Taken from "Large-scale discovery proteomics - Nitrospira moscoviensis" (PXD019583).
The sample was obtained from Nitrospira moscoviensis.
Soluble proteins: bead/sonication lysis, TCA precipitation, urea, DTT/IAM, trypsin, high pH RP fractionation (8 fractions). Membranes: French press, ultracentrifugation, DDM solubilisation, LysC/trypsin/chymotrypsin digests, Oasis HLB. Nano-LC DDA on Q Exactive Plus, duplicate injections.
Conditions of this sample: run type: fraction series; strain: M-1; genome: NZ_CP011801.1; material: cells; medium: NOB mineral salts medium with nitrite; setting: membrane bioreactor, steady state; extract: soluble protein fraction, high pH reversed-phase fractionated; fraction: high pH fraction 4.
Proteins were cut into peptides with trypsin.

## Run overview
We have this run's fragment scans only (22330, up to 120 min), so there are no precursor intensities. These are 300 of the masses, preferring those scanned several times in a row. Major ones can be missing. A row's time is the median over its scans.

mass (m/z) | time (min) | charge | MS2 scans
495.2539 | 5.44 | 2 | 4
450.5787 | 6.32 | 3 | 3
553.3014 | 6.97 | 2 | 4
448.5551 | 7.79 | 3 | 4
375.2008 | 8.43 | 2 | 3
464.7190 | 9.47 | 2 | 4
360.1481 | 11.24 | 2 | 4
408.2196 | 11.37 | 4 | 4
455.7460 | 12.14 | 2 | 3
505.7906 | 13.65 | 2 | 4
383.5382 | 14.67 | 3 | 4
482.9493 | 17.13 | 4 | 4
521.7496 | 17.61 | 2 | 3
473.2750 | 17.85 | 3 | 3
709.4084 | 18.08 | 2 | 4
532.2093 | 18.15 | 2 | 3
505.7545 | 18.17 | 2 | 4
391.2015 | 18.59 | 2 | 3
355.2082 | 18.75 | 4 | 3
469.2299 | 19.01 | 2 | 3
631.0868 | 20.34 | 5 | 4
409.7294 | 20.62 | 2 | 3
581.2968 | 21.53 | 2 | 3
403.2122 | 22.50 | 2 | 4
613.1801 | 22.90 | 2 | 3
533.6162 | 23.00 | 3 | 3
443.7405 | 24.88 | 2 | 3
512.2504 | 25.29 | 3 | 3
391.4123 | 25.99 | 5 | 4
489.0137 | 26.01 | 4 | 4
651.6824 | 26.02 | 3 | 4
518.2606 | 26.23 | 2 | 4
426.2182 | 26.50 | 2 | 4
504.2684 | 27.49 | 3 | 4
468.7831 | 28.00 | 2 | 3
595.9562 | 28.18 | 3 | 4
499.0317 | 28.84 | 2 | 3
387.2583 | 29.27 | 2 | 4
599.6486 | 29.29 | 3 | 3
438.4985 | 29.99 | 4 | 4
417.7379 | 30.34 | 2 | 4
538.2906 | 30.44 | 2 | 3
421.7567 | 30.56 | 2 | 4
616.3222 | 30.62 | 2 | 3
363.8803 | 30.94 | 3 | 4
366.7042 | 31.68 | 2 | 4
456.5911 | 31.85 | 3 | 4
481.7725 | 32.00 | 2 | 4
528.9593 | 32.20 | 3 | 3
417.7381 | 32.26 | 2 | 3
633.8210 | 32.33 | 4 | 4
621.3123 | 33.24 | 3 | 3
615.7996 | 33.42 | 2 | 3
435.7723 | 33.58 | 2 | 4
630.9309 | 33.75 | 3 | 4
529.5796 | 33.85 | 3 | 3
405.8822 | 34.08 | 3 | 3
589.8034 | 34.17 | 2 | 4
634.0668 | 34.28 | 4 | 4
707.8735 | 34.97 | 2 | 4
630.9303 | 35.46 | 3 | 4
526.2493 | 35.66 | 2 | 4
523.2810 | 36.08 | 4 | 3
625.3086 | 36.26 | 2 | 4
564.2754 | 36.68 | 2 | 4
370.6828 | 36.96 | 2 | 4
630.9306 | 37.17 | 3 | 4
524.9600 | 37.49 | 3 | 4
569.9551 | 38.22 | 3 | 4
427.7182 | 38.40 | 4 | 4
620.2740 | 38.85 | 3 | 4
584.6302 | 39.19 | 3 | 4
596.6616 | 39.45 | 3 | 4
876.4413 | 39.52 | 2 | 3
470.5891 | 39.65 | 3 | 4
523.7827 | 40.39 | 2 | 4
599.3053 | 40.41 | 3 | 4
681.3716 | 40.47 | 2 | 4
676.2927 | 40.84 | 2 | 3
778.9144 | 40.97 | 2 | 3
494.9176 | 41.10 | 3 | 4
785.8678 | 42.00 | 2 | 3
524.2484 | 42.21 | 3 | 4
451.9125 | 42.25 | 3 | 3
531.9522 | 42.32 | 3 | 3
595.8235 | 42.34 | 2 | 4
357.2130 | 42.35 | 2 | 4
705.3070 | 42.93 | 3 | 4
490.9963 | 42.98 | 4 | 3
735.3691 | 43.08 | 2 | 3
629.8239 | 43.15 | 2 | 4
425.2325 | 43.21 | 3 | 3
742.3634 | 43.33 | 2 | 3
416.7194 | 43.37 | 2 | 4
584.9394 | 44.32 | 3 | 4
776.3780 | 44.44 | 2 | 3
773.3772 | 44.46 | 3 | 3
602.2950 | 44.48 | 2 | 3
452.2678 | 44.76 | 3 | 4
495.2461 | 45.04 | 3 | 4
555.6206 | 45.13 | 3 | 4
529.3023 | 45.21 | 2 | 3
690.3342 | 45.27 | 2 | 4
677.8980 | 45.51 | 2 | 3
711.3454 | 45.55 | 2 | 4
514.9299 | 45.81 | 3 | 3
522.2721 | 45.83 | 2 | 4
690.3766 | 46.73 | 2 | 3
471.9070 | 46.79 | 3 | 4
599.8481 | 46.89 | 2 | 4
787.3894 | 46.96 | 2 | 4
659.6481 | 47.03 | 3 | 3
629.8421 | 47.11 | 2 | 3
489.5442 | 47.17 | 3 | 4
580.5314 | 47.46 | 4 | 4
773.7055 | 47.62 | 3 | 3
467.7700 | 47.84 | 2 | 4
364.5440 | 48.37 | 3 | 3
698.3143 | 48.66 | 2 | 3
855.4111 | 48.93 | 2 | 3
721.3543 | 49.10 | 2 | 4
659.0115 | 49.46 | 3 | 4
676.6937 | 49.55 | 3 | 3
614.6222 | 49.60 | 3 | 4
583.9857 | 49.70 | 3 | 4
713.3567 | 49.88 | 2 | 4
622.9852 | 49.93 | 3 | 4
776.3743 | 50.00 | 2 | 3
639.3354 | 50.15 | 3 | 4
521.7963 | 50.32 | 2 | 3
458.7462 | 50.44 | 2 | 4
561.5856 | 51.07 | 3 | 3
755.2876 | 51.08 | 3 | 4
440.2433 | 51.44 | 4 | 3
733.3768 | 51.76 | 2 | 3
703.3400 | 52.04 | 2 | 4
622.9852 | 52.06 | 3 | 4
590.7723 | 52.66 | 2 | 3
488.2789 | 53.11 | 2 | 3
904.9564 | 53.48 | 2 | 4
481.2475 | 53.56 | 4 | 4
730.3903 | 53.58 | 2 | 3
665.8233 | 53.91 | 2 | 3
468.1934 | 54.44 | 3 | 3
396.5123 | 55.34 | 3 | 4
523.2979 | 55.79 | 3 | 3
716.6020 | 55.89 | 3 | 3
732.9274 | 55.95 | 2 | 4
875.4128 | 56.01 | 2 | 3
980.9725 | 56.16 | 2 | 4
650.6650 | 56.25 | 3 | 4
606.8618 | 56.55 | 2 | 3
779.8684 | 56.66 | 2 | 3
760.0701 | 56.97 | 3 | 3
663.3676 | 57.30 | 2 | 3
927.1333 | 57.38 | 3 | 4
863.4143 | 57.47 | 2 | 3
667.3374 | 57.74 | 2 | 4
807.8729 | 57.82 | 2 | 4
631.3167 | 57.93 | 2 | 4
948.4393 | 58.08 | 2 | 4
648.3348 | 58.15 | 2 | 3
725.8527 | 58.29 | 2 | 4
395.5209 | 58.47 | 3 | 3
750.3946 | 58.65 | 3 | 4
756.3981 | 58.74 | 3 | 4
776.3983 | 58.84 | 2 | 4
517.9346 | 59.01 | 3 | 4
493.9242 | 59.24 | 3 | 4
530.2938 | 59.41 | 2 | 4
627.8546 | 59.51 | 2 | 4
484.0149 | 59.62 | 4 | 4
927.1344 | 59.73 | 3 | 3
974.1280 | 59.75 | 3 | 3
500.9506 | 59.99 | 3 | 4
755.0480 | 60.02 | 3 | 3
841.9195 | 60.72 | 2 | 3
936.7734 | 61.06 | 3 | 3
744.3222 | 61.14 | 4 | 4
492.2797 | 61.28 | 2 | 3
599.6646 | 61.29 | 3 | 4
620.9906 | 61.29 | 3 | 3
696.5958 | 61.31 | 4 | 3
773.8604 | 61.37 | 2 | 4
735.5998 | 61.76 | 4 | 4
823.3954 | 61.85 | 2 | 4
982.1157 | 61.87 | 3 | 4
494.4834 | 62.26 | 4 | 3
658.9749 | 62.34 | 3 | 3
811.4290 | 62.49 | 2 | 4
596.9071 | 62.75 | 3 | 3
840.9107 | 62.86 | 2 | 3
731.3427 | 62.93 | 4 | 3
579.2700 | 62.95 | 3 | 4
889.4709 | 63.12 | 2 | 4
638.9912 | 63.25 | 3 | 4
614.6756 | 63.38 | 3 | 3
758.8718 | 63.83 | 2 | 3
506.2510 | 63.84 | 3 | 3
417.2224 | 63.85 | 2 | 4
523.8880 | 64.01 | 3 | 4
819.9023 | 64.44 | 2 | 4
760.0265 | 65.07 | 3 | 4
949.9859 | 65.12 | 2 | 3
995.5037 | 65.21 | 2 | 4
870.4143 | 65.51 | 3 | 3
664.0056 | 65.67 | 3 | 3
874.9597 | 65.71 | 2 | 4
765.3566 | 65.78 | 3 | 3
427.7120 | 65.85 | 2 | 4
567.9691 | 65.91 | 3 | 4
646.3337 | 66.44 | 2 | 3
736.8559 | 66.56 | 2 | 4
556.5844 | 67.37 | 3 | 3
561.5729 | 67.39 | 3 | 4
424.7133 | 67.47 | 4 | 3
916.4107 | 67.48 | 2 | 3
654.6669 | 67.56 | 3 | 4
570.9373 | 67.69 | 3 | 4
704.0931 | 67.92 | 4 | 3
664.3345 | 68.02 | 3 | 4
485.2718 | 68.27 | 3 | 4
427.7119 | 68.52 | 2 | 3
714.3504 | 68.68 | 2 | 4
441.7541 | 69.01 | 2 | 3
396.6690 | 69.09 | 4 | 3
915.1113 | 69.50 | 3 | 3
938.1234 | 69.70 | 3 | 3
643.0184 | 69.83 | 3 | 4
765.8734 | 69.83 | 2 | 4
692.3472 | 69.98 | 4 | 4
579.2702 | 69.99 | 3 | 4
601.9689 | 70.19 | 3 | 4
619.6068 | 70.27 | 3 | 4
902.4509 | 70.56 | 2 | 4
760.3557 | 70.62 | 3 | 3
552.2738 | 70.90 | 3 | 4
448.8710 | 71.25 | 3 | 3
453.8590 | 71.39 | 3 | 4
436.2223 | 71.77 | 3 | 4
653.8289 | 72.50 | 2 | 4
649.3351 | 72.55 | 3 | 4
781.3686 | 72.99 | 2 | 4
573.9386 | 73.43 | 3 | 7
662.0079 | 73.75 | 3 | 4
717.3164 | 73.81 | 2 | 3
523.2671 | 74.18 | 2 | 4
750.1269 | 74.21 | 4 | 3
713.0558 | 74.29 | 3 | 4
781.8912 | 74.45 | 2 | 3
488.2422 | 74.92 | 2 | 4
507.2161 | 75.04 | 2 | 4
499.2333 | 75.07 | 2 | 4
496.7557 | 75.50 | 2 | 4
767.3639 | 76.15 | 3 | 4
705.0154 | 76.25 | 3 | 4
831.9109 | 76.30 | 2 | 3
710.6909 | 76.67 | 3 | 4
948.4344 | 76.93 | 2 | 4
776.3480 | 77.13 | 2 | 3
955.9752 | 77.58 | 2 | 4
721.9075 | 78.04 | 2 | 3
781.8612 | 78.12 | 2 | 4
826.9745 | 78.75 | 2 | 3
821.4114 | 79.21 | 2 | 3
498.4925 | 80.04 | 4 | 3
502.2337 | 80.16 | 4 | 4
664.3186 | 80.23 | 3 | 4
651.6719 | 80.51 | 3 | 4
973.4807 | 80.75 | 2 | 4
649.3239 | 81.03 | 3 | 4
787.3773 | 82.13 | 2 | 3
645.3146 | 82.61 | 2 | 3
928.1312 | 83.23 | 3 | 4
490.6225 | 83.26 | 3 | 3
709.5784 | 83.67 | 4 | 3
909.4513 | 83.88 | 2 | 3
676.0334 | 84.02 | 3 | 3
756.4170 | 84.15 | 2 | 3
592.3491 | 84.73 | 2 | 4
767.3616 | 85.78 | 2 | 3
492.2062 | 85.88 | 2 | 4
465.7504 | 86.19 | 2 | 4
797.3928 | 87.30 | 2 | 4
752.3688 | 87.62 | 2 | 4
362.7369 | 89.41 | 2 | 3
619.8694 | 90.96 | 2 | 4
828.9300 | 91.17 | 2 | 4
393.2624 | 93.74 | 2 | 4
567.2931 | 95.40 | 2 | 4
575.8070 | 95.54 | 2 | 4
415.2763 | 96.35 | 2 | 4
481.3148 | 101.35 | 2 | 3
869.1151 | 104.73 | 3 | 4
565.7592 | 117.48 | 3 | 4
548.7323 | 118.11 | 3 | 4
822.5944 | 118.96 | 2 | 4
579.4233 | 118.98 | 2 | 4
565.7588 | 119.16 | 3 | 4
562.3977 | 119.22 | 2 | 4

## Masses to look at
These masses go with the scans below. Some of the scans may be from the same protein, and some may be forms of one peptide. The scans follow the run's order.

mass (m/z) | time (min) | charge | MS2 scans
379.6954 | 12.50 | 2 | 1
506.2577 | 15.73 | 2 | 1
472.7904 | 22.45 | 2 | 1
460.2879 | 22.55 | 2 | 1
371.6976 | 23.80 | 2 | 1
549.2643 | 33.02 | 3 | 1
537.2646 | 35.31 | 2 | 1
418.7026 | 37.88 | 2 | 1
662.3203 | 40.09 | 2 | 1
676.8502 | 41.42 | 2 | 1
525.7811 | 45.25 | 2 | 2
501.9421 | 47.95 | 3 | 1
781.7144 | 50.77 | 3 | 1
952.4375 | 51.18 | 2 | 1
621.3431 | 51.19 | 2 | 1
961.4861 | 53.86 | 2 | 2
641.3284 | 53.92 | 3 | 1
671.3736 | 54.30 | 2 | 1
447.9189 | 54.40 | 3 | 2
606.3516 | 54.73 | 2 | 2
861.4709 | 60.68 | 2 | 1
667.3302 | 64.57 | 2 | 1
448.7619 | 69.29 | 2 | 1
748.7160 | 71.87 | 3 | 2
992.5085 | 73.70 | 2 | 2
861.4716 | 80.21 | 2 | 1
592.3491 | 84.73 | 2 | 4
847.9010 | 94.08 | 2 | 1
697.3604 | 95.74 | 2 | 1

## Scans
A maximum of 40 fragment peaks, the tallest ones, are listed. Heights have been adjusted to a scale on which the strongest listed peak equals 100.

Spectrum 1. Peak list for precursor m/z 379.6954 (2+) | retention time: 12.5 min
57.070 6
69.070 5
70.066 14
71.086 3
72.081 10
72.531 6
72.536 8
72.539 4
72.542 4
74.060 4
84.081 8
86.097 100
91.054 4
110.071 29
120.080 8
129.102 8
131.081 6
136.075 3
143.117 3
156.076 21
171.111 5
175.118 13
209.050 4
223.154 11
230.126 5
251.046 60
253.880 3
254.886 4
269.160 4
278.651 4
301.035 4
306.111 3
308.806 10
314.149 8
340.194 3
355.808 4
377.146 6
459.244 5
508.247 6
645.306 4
Assigned peaks:
156.076: y1 +H
269.160: y2 +I
340.194: y3 +A
645.306: y6 +GTM(ox)
171.111: b2 +IG
314.149: y6-H2O(2+)
143.117: a2
306.111: GTM(ox) internal
377.146: GTM(ox)A internal
74.060: Imm-T
86.097: Imm-L/I
110.071: Imm-H
Call: IGTM(ox)AIH (confidence 0.99)
Source protein: EfeO-type cupredoxin-like domain-containing protein (NITMOv2_4116, A0A0K2GHR1)

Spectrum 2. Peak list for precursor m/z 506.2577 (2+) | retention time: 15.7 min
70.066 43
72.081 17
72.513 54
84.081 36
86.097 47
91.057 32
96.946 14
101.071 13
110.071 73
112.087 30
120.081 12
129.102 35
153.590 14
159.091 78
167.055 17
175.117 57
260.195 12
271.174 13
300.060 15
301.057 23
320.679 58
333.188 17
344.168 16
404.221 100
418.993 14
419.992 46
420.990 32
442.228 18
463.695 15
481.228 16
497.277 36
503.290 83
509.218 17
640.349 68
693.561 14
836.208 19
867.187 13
Assigned peaks:
175.117: y1 +R
333.188: y3 +GT
404.221: y4 +A
503.290: y5 +V
640.349: y6 +H
320.679: y6(2+)
442.228: y8(2+) +GW
509.218: b5
101.071: a2
481.228: a5
72.081: Imm-V
110.071: Imm-H
112.087: Imm-R-NH3
159.091: Imm-W
Call: AGGWHVAGTR (confidence 0.99)
Source protein: Uncharacterized protein (NITMOv2_1331, A0A0K2GA57)

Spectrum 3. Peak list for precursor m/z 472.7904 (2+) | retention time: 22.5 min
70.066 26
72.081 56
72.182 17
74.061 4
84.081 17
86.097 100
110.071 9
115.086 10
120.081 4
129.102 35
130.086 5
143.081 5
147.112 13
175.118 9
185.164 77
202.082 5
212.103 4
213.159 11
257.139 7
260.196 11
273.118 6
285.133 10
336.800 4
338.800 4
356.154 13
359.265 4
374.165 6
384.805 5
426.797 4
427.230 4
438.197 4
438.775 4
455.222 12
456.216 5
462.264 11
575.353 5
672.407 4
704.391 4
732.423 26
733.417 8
Assigned peaks:
147.112: y1 +K
260.196: y2 +I
359.265: y3 +V
732.423: y7
213.159: b2 +VI
129.102: y1-H2O
130.086: y1-NH3
185.164: a2
202.082: SN internal
273.118: SNA internal
374.165: SNAT internal
72.081: Imm-V
74.061: Imm-T
84.081: Imm-K-NH3
86.097: Imm-L/I
Call: VISNATVIK (confidence 0.99)
Source protein: Uncharacterized protein (NITMOv2_1720, A0A0K2GB17)

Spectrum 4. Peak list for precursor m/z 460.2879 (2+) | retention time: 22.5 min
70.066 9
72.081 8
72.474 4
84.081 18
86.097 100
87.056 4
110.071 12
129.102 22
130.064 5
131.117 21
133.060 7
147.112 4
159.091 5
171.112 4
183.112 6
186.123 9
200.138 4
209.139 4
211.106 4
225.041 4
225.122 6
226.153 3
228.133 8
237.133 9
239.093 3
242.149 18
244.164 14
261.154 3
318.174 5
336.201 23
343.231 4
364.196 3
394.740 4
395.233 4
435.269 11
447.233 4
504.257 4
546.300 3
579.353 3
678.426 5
Assigned peaks:
147.112: y1 +K
244.164: y2 +P
343.231: y3 +V
579.353: y5 +VH
678.426: y6 +V
242.149: b2 +LQ
129.102: y1-H2O
226.153: y2-H2O
395.233: y7-NH3(2+)
225.122: b2-NH3
200.138: QV-CO internal
209.139: VH-CO internal
228.133: QV internal
237.133: VH internal
336.201: VVH internal
435.269: VVHV internal
70.066: Imm-P
72.081: Imm-V
84.081: Imm-K-NH3
86.097: Imm-L/I
110.071: Imm-H
Call: LQVVHVPK (confidence 0.99)
Source protein: Pyrophosphate--fructose 6-phosphate 1-phosphotransferase (pfp, A0A0K2GGX4)

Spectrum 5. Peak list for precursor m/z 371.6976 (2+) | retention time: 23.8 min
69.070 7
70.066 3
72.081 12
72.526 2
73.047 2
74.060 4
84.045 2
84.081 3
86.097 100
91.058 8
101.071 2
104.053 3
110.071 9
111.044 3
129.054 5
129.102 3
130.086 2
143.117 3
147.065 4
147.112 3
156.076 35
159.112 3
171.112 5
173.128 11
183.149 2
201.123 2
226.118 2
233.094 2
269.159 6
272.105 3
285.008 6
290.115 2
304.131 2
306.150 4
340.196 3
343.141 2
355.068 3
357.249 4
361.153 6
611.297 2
Compared with scan 1, the neutral mass is about 16.00 Da lighter. Recurring here: scan 1's b2, y1, y2 and y3.
Assigned peaks:
156.076: y1 +H
269.159: y2 +I
340.196: y3 +A
171.112: b2 +IG
611.297: y6-H2O
306.150: y6-H2O(2+)
143.117: a2
233.094: TM internal
272.105: GTM-H2O internal
290.115: GTM internal
304.131: TMA internal
361.153: GTMA internal
74.060: Imm-T
86.097: Imm-L/I
104.053: Imm-M
110.071: Imm-H
Call: IGTMAIH (confidence 0.95)
Source protein: EfeO-type cupredoxin-like domain-containing protein (NITMOv2_4116, A0A0K2GHR1)

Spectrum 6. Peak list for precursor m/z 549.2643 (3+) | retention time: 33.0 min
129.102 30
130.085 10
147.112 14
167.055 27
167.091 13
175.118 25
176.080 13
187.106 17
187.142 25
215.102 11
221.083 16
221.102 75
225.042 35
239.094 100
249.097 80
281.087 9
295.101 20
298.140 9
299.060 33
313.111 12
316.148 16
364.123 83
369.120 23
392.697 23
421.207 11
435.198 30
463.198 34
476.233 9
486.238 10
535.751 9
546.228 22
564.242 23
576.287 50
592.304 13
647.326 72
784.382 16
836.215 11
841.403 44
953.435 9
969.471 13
Assigned peaks:
175.118: y1 +R
576.287: y4 +IQC(cam)
647.326: y5 +A
784.382: y6 +H
392.697: y6(2+)
841.403: y7 +G
421.207: y7(2+)
969.471: y8 +Q
249.097: b2 +(pyro)-QH
364.123: b3 +D
463.198: b4 +V
564.242: b5 +T
535.751: b10(2+)
592.304: b11(2+) +I
546.228: b5-H2O
221.102: a2
435.198: a4
187.106: DV-CO internal
215.102: DV internal
298.140: DVT-H2O internal
316.148: DVT internal
Call: (pyro)-QHDVTLQGHAIQC(cam)R (confidence 0.99)
Source protein: Pyruvate carboxylase, subunit A (pycA, A0A0K2GAB2)

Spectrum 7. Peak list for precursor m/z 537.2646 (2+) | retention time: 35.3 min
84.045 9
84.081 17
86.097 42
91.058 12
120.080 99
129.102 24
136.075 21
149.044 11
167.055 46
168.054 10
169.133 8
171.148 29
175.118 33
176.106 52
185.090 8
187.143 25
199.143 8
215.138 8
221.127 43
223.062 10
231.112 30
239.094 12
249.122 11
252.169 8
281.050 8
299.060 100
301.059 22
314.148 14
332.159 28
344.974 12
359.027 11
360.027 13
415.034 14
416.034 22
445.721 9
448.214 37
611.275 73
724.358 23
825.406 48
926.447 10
Assigned peaks:
175.118: y1 +R
448.214: y4 +GSE
611.275: y5 +Y
724.358: y6 +L
825.406: y7 +T
926.447: y8 +T
249.122: b2 +FT
231.112: b2-H2O
332.159: b3-H2O
221.127: a2
187.143: TL-CO internal
215.138: TL internal
84.045: Imm-E-H2O
86.097: Imm-L/I
120.080: Imm-F
136.075: Imm-Y
Call: FTTLYGSER (confidence 0.99)
Source protein: Dihydrolipoamide acetyltransferase component of pyruvate dehydrogenase complex (aceF, A0A0K2GHK3)

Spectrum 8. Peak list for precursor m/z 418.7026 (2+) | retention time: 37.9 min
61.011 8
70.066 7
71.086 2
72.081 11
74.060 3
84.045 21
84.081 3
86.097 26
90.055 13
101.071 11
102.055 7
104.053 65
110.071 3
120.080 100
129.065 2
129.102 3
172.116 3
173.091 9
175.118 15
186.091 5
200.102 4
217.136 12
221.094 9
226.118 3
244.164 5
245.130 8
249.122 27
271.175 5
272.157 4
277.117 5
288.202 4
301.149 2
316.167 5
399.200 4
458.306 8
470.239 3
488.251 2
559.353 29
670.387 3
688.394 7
Assigned peaks:
90.055: y1 +A
221.094: y2 +M
245.130: b2 +ML
316.167: b3 +A
488.251: b5 +TA
399.200: b4-H2O
470.239: b5-H2O
217.136: a2
301.149: TAQ internal
74.060: Imm-T
84.045: Imm-Q-NH3
86.097: Imm-L/I
101.071: Imm-Q
104.053: Imm-M
Call: MLATAQMA (confidence 0.98)
Source protein: Adenylate kinase (adk, A0A0K2G9N7)

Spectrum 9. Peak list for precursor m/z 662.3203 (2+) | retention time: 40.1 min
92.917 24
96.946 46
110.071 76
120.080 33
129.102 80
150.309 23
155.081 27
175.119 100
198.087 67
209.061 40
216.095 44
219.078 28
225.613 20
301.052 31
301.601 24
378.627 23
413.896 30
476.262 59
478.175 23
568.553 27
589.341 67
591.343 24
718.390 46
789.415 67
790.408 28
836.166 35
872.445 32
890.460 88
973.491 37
Assigned peaks:
175.119: y1 +R
476.262: y4 +GIM
589.341: y5 +I
718.390: y6 +E
789.415: y7 +A
890.460: y8 +T
216.095: b3 +AGS
872.445: y8-H2O
198.087: b3-H2O
219.078: AM(ox) internal
Call: AGSAM(ox)TAEIGIMR (confidence 0.99)
Source protein: Toluene transporter subunit: membrane component of ABC superfamily (yrbE, A0A0K2G968)

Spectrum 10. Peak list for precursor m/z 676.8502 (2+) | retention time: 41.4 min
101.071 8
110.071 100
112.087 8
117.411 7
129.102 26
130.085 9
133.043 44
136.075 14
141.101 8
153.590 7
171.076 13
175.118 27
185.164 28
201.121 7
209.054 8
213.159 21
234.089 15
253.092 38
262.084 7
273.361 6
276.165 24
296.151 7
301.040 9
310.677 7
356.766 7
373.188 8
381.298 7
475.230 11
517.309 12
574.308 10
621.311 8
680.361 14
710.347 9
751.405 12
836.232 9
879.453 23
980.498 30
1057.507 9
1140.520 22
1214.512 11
Assigned peaks:
175.118: y1 +R
517.309: y4 +TIQ
680.361: y5 +Y
751.405: y6 +A
879.453: y8 +GA
980.498: y9 +T
1140.520: y10 +C(cam)
213.159: b2 +VL
373.188: b3 +C(cam)
185.164: a2
101.071: Imm-Q
112.087: Imm-R-NH3
133.043: Imm-C(cam)
136.075: Imm-Y
Call: VLC(cam)TGAAYTIQR (confidence 0.99)
Source protein: Uncharacterized protein (NITMOv2_1331, A0A0K2GA57)

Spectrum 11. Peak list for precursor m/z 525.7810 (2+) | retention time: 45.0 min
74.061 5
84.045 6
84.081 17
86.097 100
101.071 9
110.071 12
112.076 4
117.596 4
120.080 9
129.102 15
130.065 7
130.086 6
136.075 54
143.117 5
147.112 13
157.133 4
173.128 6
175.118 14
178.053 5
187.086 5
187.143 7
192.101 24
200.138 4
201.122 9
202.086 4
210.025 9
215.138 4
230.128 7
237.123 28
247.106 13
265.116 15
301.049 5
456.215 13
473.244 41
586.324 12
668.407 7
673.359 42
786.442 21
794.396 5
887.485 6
Assigned peaks:
175.118: y1 +R
473.244: y4 +PSN
237.123: y4(2+)
586.324: y5 +L
673.359: y6 +S
786.442: y7 +I
887.485: y8 +T
265.116: b2 +YT
456.215: y4-NH3
247.106: b2-H2O
173.128: IS-CO internal
187.143: TI-CO internal
201.122: IS internal
215.138: TI internal
74.061: Imm-T
86.097: Imm-L/I
136.075: Imm-Y
Call: YTISLPSNR (confidence 0.99)
Source protein: Putative Peptidase M16 (NITMOv2_4603, A0A0K2GJ59)

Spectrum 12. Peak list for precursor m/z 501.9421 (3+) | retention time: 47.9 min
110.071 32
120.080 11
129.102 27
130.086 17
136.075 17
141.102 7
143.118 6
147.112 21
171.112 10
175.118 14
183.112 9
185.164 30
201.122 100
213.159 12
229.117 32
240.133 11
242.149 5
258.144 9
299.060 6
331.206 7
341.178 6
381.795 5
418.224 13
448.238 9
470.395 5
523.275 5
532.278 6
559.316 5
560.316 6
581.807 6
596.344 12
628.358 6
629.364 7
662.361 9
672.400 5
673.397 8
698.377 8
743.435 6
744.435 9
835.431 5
Assigned peaks:
147.112: y1 +K
448.238: y4 +TAE
698.377: y6 +HI
835.431: y7 +H
418.224: y7(2+)
532.278: y9(2+) +LD
581.807: y10(2+) +V
229.117: b2 +DL
129.102: y1-H2O
130.086: y1-NH3
258.144: y2-H2O
341.178: y6-NH3(2+)
523.275: y9-H2O(2+)
201.122: a2
185.164: LV-CO internal
213.159: LV internal
110.071: Imm-H
Call: DLLVLDHHITAEK (confidence 0.99)
Source protein: DHHA1 domain-containing protein (NITMOv2_4288, A0A0K2GI92)
Looks chimeric with: ASVALLDGVR/2 at m/z 500.79, with y1 175.118, y3 331.206, y5 559.316, y6 672.400, y7 743.435

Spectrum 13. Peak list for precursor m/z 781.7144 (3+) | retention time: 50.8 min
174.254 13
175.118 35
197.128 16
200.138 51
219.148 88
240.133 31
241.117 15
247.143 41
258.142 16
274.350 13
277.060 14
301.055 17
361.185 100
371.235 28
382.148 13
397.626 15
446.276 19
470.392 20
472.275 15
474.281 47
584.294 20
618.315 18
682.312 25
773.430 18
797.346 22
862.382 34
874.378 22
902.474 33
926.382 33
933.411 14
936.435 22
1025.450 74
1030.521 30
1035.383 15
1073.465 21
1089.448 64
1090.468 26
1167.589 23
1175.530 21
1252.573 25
Assigned peaks:
175.118: y1 +R
474.281: y3 +WI
773.430: y6 +ALD
902.474: y7 +E
1030.521: y8 +Q
1167.589: y9 +H
584.294: y9(2+)
258.142: b2 +KE
371.235: b3 +L
472.275: b4 +T
240.133: b2-H2O
241.117: b2-NH3
Call: KELTSGTGDSAQHQEALDWIR with an M+1 precursor (confidence 0.90)
Source protein: Uncharacterized protein (NITMOv2_1331, A0A0K2GA57)

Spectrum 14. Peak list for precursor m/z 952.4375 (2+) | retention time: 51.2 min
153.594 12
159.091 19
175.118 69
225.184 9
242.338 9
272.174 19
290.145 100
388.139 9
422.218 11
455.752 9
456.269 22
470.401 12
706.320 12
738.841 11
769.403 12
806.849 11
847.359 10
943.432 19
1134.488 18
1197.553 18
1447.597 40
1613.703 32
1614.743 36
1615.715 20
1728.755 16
Assigned peaks: nothing assigned
Call: none found
A peptide near this m/z would explain some peaks: WLRPSEGGANELGMDDR/2 at m/z 951.94, with y1 175.118, y2 290.145, b3 456.269, y6 706.320, b6 769.403, y11 1134.488, b16 1728.755

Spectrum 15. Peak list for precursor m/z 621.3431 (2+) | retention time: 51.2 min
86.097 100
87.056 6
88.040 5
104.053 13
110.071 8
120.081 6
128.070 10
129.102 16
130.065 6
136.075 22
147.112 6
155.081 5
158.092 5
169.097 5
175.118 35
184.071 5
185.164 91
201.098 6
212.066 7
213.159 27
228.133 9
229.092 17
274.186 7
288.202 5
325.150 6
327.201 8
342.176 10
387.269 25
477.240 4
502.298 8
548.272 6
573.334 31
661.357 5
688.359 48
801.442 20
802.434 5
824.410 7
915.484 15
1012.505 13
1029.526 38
Assigned peaks:
175.118: y1 +R
274.186: y2 +V
387.269: y3 +L
502.298: y4 +D
573.334: y5 +A
688.359: y6 +D
801.442: y7 +L
915.484: y8 +N
1029.526: y9 +N
213.159: b2 +VI
327.201: b3 +N
158.092: y1-NH3
1012.505: y9-NH3
185.164: a2
201.098: NN-CO internal
228.133: IN internal
229.092: NN internal
342.176: INN internal
86.097: Imm-L/I
87.056: Imm-N
88.040: Imm-D
Call: VINNLDADLVR (confidence 0.99)
Source protein: Putative Peptidase M16 (NITMOv2_4603, A0A0K2GJ59)

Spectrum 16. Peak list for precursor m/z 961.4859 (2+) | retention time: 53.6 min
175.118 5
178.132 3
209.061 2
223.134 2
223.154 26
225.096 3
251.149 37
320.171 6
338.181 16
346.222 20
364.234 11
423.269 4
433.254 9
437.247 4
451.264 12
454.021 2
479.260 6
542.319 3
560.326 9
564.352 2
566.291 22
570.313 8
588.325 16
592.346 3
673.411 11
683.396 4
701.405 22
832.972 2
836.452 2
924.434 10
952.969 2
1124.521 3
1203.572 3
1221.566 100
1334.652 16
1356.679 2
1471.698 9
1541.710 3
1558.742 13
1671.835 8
Assigned peaks:
175.118: y1 +R
338.181: y2 +Y
437.247: y3 +V
566.291: y4 +E
924.434: y8
1124.521: y10 +AE
1221.566: y11 +P
1334.652: y12 +L
1471.698: y13 +H
1558.742: y14 +S
1671.835: y15 +L
251.149: b2 +HL
364.234: b3 +L
451.264: b4 +S
588.325: b5 +H
701.405: b6 +L
1356.679: b13
320.171: y2-H2O
1541.710: y14-NH3
346.222: b3-H2O
433.254: b4-H2O
570.313: b5-H2O
683.396: b6-H2O
223.154: a2
423.269: a4
560.326: a5
673.411: a6
952.969: parent-NH3(2+)
225.096: SH internal
Call: HLLSHLPAEGSVDEVYR (confidence 0.99)
Source protein: Adenylate kinase (adk, A0A0K2G9N7)

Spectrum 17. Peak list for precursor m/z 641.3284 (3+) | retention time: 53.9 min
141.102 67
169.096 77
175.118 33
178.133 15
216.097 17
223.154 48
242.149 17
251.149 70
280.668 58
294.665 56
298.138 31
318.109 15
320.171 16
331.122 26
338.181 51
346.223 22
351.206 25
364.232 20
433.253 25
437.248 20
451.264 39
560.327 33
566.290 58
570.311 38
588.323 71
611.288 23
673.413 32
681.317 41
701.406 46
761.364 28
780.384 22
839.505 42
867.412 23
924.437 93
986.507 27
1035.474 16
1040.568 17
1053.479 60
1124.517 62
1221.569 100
The same neutral mass as scan 16, at another charge and at about the same time. Recurring here: that scan's b6, y1, y2, y3, y4, y8, y10 and y11.
Assigned peaks:
175.118: y1 +R
338.181: y2 +Y
437.248: y3 +V
566.290: y4 +E
681.317: y5 +D
780.384: y6 +V
867.412: y7 +S
924.437: y8 +G
1053.479: y9 +E
1124.517: y10 +A
1221.569: y11 +P
611.288: y11(2+)
251.149: b2 +HL
364.232: b3 +L
451.264: b4 +S
588.323: b5 +H
294.665: b5(2+)
701.406: b6 +L
351.206: b6(2+)
320.171: y2-H2O
1035.474: y9-H2O
346.223: b3-H2O
433.253: b4-H2O
570.311: b5-H2O
223.154: a2
560.327: a5
673.413: a6
141.102: PA-CO internal
169.096: PA internal
298.138: PAE internal
Call: HLLSHLPAEGSVDEVYR (confidence 0.99)
Source protein: Adenylate kinase (adk, A0A0K2G9N7)

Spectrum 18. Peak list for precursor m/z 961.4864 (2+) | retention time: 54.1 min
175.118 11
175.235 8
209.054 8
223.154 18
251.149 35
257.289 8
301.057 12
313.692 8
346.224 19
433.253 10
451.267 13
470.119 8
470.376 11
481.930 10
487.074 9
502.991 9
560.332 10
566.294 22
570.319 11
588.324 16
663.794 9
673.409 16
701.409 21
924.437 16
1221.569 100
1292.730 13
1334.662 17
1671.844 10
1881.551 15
The same precursor as scan 16 and at about the same time. Shared peaks include that scan's b5, b6, y1, y4, y8, y11, y12 and y15.
Assigned peaks:
175.118: y1 +R
566.294: y4 +EVY
924.437: y8
1221.569: y11 +PAE
1334.662: y12 +L
1671.844: y15 +LSH
251.149: b2 +HL
451.267: b4 +LS
588.324: b5 +H
701.409: b6 +L
346.224: b3-H2O
433.253: b4-H2O
570.319: b5-H2O
223.154: a2
560.332: a5
673.409: a6
Call: HLLSHLPAEGSVDEVYR (confidence 0.90)
Source protein: Adenylate kinase (adk, A0A0K2G9N7)

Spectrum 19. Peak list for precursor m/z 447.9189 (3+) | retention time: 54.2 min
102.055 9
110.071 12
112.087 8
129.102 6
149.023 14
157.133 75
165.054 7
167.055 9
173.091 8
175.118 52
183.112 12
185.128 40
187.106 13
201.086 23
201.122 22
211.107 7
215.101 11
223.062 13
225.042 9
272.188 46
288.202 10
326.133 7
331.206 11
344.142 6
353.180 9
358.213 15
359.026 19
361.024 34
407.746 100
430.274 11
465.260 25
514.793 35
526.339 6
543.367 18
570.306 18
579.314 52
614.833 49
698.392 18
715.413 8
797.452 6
Assigned peaks:
175.118: y1 +R
543.367: y4 +VLR
272.188: y4(2+)
715.413: y6 +GD
358.213: y6(2+)
407.746: y7(2+) +V
465.260: y8(2+) +D
514.793: y9(2+) +V
579.314: y10(2+) +E
614.833: y11(2+) +A
185.128: b2 +LA
526.339: y4-NH3
698.392: y6-NH3
797.452: y7-NH3
570.306: y10-H2O(2+)
157.133: a2
173.091: AE-CO internal
187.106: VD-CO internal
201.086: AE internal
215.101: VD internal
326.133: EVD-H2O internal
344.142: EVD internal
102.055: Imm-E
112.087: Imm-R-NH3
Call: LAEVDVGDVLRR (confidence 0.99)
Source protein: Pyrophosphate--fructose 6-phosphate 1-phosphotransferase (pfp, A0A0K2GGX4)

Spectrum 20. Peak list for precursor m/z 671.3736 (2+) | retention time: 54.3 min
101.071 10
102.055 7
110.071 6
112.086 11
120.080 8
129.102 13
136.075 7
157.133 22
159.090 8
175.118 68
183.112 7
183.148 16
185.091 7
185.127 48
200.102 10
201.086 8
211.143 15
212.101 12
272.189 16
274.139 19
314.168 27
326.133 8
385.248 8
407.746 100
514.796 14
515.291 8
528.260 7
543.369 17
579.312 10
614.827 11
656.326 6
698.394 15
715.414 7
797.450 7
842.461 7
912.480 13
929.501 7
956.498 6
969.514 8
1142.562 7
Same neutral mass as scan 19, in a different charge state and at about the same time. The peaks in common include scan 19's b2, y1, y4, y6, y7(2+), y9(2+), y10(2+) and y11(2+).
Assigned peaks:
175.118: y1 +R
543.369: y4 +VLR
715.414: y6 +GD
407.746: y7(2+) +V
929.501: y8 +D
514.796: y9(2+) +V
579.312: y10(2+) +E
614.827: y11(2+) +A
185.127: b2 +LA
314.168: b3 +E
528.260: b5 +VD
698.394: y6-NH3
797.450: y7-NH3
912.480: y8-NH3
157.133: a2
201.086: AE internal
102.055: Imm-E
112.086: Imm-R-NH3
Call: LAEVDVGDVLRR (confidence 0.99)
Source protein: Pyrophosphate--fructose 6-phosphate 1-phosphotransferase (pfp, A0A0K2GGX4)

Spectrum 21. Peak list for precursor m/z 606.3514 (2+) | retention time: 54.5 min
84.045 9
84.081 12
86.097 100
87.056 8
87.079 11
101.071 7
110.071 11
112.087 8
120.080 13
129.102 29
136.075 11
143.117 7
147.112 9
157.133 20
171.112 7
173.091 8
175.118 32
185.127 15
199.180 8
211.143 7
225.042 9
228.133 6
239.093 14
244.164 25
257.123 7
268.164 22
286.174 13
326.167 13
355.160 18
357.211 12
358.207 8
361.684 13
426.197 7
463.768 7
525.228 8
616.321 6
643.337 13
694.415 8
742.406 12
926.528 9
Assigned peaks:
147.112: y1 +K
244.164: y2 +P
358.207: y3 +N
643.337: y6 +GDI
742.406: y7 +V
926.528: y9 +AL
463.768: y9(2+)
173.091: b2 +AT
286.174: b3 +I
357.211: b4 +A
129.102: y1-H2O
268.164: b3-H2O
157.133: IA-CO internal
185.127: IA internal
228.133: IN internal
84.081: Imm-K-NH3
86.097: Imm-L/I
87.056: Imm-N
Call: ATIALVGDINPK (confidence 0.99)
Source protein: Putative Peptidase M16 (NITMOv2_4603, A0A0K2GJ59)

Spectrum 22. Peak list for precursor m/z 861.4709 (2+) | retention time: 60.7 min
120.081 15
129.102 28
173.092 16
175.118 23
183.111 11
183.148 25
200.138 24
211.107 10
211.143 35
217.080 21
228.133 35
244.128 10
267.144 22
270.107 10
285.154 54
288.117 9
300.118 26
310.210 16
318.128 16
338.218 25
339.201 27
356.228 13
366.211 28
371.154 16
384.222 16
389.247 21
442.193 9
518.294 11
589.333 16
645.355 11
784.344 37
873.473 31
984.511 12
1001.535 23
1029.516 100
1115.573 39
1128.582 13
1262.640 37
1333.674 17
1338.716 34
Assigned peaks:
645.355: y7
1029.516: y11
1128.582: y12 +V
1338.716: y14 +PI
228.133: b2 +QV
285.154: b3 +G
384.222: b4 +V
129.102: y1-H2O
211.107: b2-NH3
267.144: b3-H2O
366.211: b4-H2O
200.138: a2
356.228: a4
270.107: GTE-H2O internal
288.117: GTE internal
310.210: VPI internal
442.193: PGTEG internal
Call: QVGVPIVPGTEGGVADVK (confidence 0.90)
Source protein: Pyruvate carboxylase, subunit A (pycA, A0A0K2GAB2)
Looks chimeric with: TDTAAFNQGNLAETLR/2 at m/z 861.42, with y1 175.118, b2 217.080, b3 318.128, y3 389.247, y4 518.294, y8 873.473, y9 1001.535, y10 1115.573, y11 1262.640, y12 1333.674

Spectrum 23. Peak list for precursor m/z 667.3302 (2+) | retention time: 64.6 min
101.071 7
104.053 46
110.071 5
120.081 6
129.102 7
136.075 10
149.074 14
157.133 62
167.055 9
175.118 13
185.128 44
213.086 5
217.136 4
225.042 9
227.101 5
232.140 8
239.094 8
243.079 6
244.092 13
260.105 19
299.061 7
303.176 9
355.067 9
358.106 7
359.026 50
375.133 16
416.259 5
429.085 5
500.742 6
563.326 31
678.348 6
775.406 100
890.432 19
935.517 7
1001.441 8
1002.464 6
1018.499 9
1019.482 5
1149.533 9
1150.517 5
Assigned peaks:
175.118: y1 +R
232.140: y2 +G
303.176: y3 +A
416.259: y4 +L
563.326: y5 +F
678.348: y6 +D
775.406: y7 +P
890.432: y8 +D
1018.499: y9 +Q
1149.533: y10 +M
185.128: b2 +AI
500.742: y9-H2O(2+)
157.133: a2
213.086: DP internal
244.092: QD internal
260.105: MQ internal
375.133: MQD internal
101.071: Imm-Q
104.053: Imm-M
120.081: Imm-F
Call: AIMQDPDFLAGR (confidence 0.99)
Source protein: Pyruvate carboxylase, subunit A (pycA, A0A0K2GAB2)

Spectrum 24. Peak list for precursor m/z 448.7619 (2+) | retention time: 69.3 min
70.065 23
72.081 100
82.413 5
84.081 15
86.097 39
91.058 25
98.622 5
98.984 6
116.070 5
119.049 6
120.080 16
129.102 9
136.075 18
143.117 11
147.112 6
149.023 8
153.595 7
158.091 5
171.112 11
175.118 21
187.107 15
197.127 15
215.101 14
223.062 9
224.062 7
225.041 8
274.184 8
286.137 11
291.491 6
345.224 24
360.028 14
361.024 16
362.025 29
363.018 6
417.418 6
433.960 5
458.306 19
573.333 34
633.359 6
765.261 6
Assigned peaks:
175.118: y1 +R
274.184: y2 +V
345.224: y3 +A
458.306: y4 +L
573.333: y5 +D
158.091: y1-NH3
197.127: a2
143.117: AV-CO internal
171.112: AV internal
187.107: VD-CO internal
215.101: VD internal
72.081: Imm-V
86.097: Imm-L/I
Call: (pyro)-QIVDLAVR (confidence 0.99)
Source protein: Pyruvate carboxylase, subunit A (pycA, A0A0K2GAB2)

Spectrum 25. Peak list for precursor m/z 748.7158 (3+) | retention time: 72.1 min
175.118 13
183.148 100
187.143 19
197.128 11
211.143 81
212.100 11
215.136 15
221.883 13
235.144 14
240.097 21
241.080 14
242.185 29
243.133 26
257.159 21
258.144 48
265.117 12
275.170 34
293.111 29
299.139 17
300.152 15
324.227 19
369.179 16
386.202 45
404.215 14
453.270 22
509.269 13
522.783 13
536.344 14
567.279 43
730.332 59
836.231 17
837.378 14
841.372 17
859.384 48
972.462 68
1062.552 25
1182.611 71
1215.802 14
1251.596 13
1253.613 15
Assigned peaks:
275.170: y2 +QK
404.215: y3 +E
567.279: y4 +Y
730.332: y5 +Y
859.384: y6 +E
972.462: y7 +I
1182.611: y9 +PL
242.185: b2 +LK
1062.552: b9
257.159: y2-H2O
258.144: y2-NH3
386.202: y3-H2O
841.372: y6-H2O
324.227: b3-NH3
183.148: PL-CO internal
211.143: PL internal
243.133: IE internal
265.117: YE-CO internal
293.111: YE internal
453.270: PLIE internal
Call: LKVYEEQTAPLIEYYEQK (confidence 0.90)
Source protein: Adenylate kinase (adk, A0A0K2G9N7)

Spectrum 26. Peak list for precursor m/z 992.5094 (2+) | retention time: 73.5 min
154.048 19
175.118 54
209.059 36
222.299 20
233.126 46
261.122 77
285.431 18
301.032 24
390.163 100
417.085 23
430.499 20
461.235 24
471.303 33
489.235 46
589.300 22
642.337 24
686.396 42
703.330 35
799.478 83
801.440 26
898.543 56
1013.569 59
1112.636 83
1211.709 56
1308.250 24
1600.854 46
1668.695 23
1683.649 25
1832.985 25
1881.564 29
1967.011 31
Assigned peaks:
175.118: y1 +R
471.303: y4 +PAK
686.396: y6 +SQ
799.478: y7 +L
898.543: y8 +V
1013.569: y9 +D
1112.636: y10 +V
1211.709: y11 +V
1600.854: y14 +PYE
233.126: YP-CO internal
261.122: YP internal
390.163: PYE internal
489.235: PYEV internal
703.330: PYEVVD internal
Call: YGYPYEVVDVLSQPAKR (confidence 0.99)
Source protein: Glutaredoxin (grxD, A0A0K2GHQ0)

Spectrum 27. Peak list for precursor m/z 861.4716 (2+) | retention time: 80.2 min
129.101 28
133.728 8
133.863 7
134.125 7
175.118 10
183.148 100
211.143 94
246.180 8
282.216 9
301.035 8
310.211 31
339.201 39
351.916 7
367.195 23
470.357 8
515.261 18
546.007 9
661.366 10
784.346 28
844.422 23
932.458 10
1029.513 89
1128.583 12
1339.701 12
Assigned peaks:
246.180: y2 +VK
932.458: y10
1029.513: y11 +P
515.261: y11(2+)
1128.583: y12 +V
129.101: y1-H2O
367.195: b4-NH3
310.211: VPI internal
Call: QVGVPIVPGTEGGVADVK (confidence 0.60); or none of these (confidence 0.40)
Source protein: Pyruvate carboxylase, subunit A (pycA, A0A0K2GAB2), if the peptide is right

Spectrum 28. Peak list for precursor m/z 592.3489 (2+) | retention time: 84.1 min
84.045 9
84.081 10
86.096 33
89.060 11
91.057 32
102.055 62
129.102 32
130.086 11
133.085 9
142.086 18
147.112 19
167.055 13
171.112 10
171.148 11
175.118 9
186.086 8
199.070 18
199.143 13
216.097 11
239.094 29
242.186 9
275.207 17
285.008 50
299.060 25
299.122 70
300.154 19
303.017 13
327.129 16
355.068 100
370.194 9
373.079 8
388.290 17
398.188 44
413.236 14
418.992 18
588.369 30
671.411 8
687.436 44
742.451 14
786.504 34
Assigned peaks: nothing assigned
Call: no peptide assigned

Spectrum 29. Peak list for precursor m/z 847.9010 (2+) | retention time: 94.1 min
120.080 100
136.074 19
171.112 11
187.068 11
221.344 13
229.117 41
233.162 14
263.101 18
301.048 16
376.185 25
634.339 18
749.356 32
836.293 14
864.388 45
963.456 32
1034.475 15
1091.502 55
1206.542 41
Assigned peaks:
634.339: y5
749.356: y6 +D
864.388: y7 +D
963.456: y8 +V
1034.475: y9 +A
1091.502: y10 +G
1206.542: y11 +D
229.117: b2 +ID
376.185: b3 +F
171.112: AV internal
263.101: DF internal
120.080: Imm-F
Call: IDFLDGAVDDVSC(cam)LR (confidence 0.99)
Source protein: EfeO-type cupredoxin-like domain-containing protein (NITMOv2_4116, A0A0K2GHR1)

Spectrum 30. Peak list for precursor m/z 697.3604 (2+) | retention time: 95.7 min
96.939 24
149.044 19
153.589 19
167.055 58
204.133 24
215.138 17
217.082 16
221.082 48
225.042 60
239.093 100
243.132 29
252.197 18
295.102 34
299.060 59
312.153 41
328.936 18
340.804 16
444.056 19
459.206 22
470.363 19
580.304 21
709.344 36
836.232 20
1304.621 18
Assigned peaks:
204.133: y2 +GK
580.304: y5 +QTF
709.344: y6 +E
217.082: b2 +DT
459.206: b4 +IE
312.153: b3-H2O
Call: DTIELIEQTFGK (confidence 0.90)
Source protein: Putative Peptidase M16 (NITMOv2_4603, A0A0K2GJ59)

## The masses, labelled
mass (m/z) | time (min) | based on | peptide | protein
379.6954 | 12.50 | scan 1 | IGTM(ox)AIH | EfeO-type cupredoxin-like domain-containing protein (A0A0K2GHR1)
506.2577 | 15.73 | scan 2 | AGGWHVAGTR | Uncharacterized protein (A0A0K2GA57)
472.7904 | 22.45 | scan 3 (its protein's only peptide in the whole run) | VISNATVIK | Uncharacterized protein (A0A0K2GB17) (rests on one peptide)
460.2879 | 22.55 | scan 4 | LQVVHVPK | pfp
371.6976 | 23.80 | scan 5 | IGTMAIH | EfeO-type cupredoxin-like domain-containing protein (A0A0K2GHR1)
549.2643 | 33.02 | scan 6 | (pyro)-QHDVTLQGHAIQC(cam)R | pycA
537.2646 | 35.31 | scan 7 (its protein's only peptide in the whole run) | FTTLYGSER | aceF (rests on one peptide)
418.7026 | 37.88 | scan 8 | MLATAQMA | adk
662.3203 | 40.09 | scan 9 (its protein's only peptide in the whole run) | AGSAM(ox)TAEIGIMR | yrbE (rests on one peptide)
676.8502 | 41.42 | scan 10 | VLC(cam)TGAAYTIQR | Uncharacterized protein (A0A0K2GA57)
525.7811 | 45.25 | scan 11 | YTISLPSNR | Putative Peptidase M16 (A0A0K2GJ59)
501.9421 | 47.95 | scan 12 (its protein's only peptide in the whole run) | DLLVLDHHITAEK | DHHA1 domain-containing protein (A0A0K2GI92) (rests on one peptide)
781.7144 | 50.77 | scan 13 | KELTSGTGDSAQHQEALDWIR with an M+1 precursor | Uncharacterized protein (A0A0K2GA57)
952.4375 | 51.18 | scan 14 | unknown | -
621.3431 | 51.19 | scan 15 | VINNLDADLVR | Putative Peptidase M16 (A0A0K2GJ59)
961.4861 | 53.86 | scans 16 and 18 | HLLSHLPAEGSVDEVYR | adk
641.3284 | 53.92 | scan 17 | HLLSHLPAEGSVDEVYR | adk
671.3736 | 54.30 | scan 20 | LAEVDVGDVLRR | pfp
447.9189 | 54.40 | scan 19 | LAEVDVGDVLRR | pfp
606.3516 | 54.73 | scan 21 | ATIALVGDINPK | Putative Peptidase M16 (A0A0K2GJ59)
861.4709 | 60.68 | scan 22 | QVGVPIVPGTEGGVADVK | pycA
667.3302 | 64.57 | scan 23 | AIMQDPDFLAGR | pycA
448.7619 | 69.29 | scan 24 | (pyro)-QIVDLAVR | pycA
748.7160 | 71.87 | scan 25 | LKVYEEQTAPLIEYYEQK | adk
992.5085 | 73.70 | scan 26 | YGYPYEVVDVLSQPAKR | grxD
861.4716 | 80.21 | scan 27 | QVGVPIVPGTEGGVADVK (uncertain) | pycA, if the peptide is right
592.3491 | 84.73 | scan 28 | unknown | -
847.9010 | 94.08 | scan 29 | IDFLDGAVDDVSC(cam)LR | EfeO-type cupredoxin-like domain-containing protein (A0A0K2GHR1)
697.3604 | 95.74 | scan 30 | DTIELIEQTFGK | Putative Peptidase M16 (A0A0K2GJ59)

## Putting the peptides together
- Scans 1, 5 and 29: 2 peptides of EfeO-type cupredoxin-like domain-containing protein (NITMOv2_4116, A0A0K2GHR1). These scans cover residues 64-78 and 132-138 of its 138 residues.
- Scans 2, 10 and 13: 3 peptides of Uncharacterized protein (NITMOv2_1331, A0A0K2GA57). These scans cover residues 251-260, 293-313 and 408-419 of its 496 residues.
- Scans 4, 19 and 20: 2 peptides of Pyrophosphate--fructose 6-phosphate 1-phosphotransferase (pfp, A0A0K2GGX4). These scans cover residues 127-134 and 269-280 of its 416 residues.
- Scans 6, 22, 23 and 24: 4 peptides of Pyruvate carboxylase, subunit A (pycA, A0A0K2GAB2). These scans cover residues 89-96, 149-166, 349-362 and 448-459 of its 497 residues. Scan 27 may belong here too.
- Scans 8, 16, 17, 18 and 25: 3 peptides of Adenylate kinase (adk, A0A0K2G9N7). These scans cover residues 172-206 and 211-218 of its 218 residues.
- Scans 11, 15, 21 and 30: 4 peptides of Putative Peptidase M16 (NITMOv2_4603, A0A0K2GJ59). These scans cover residues 201-209, 298-321 and 454-464 of its 543 residues.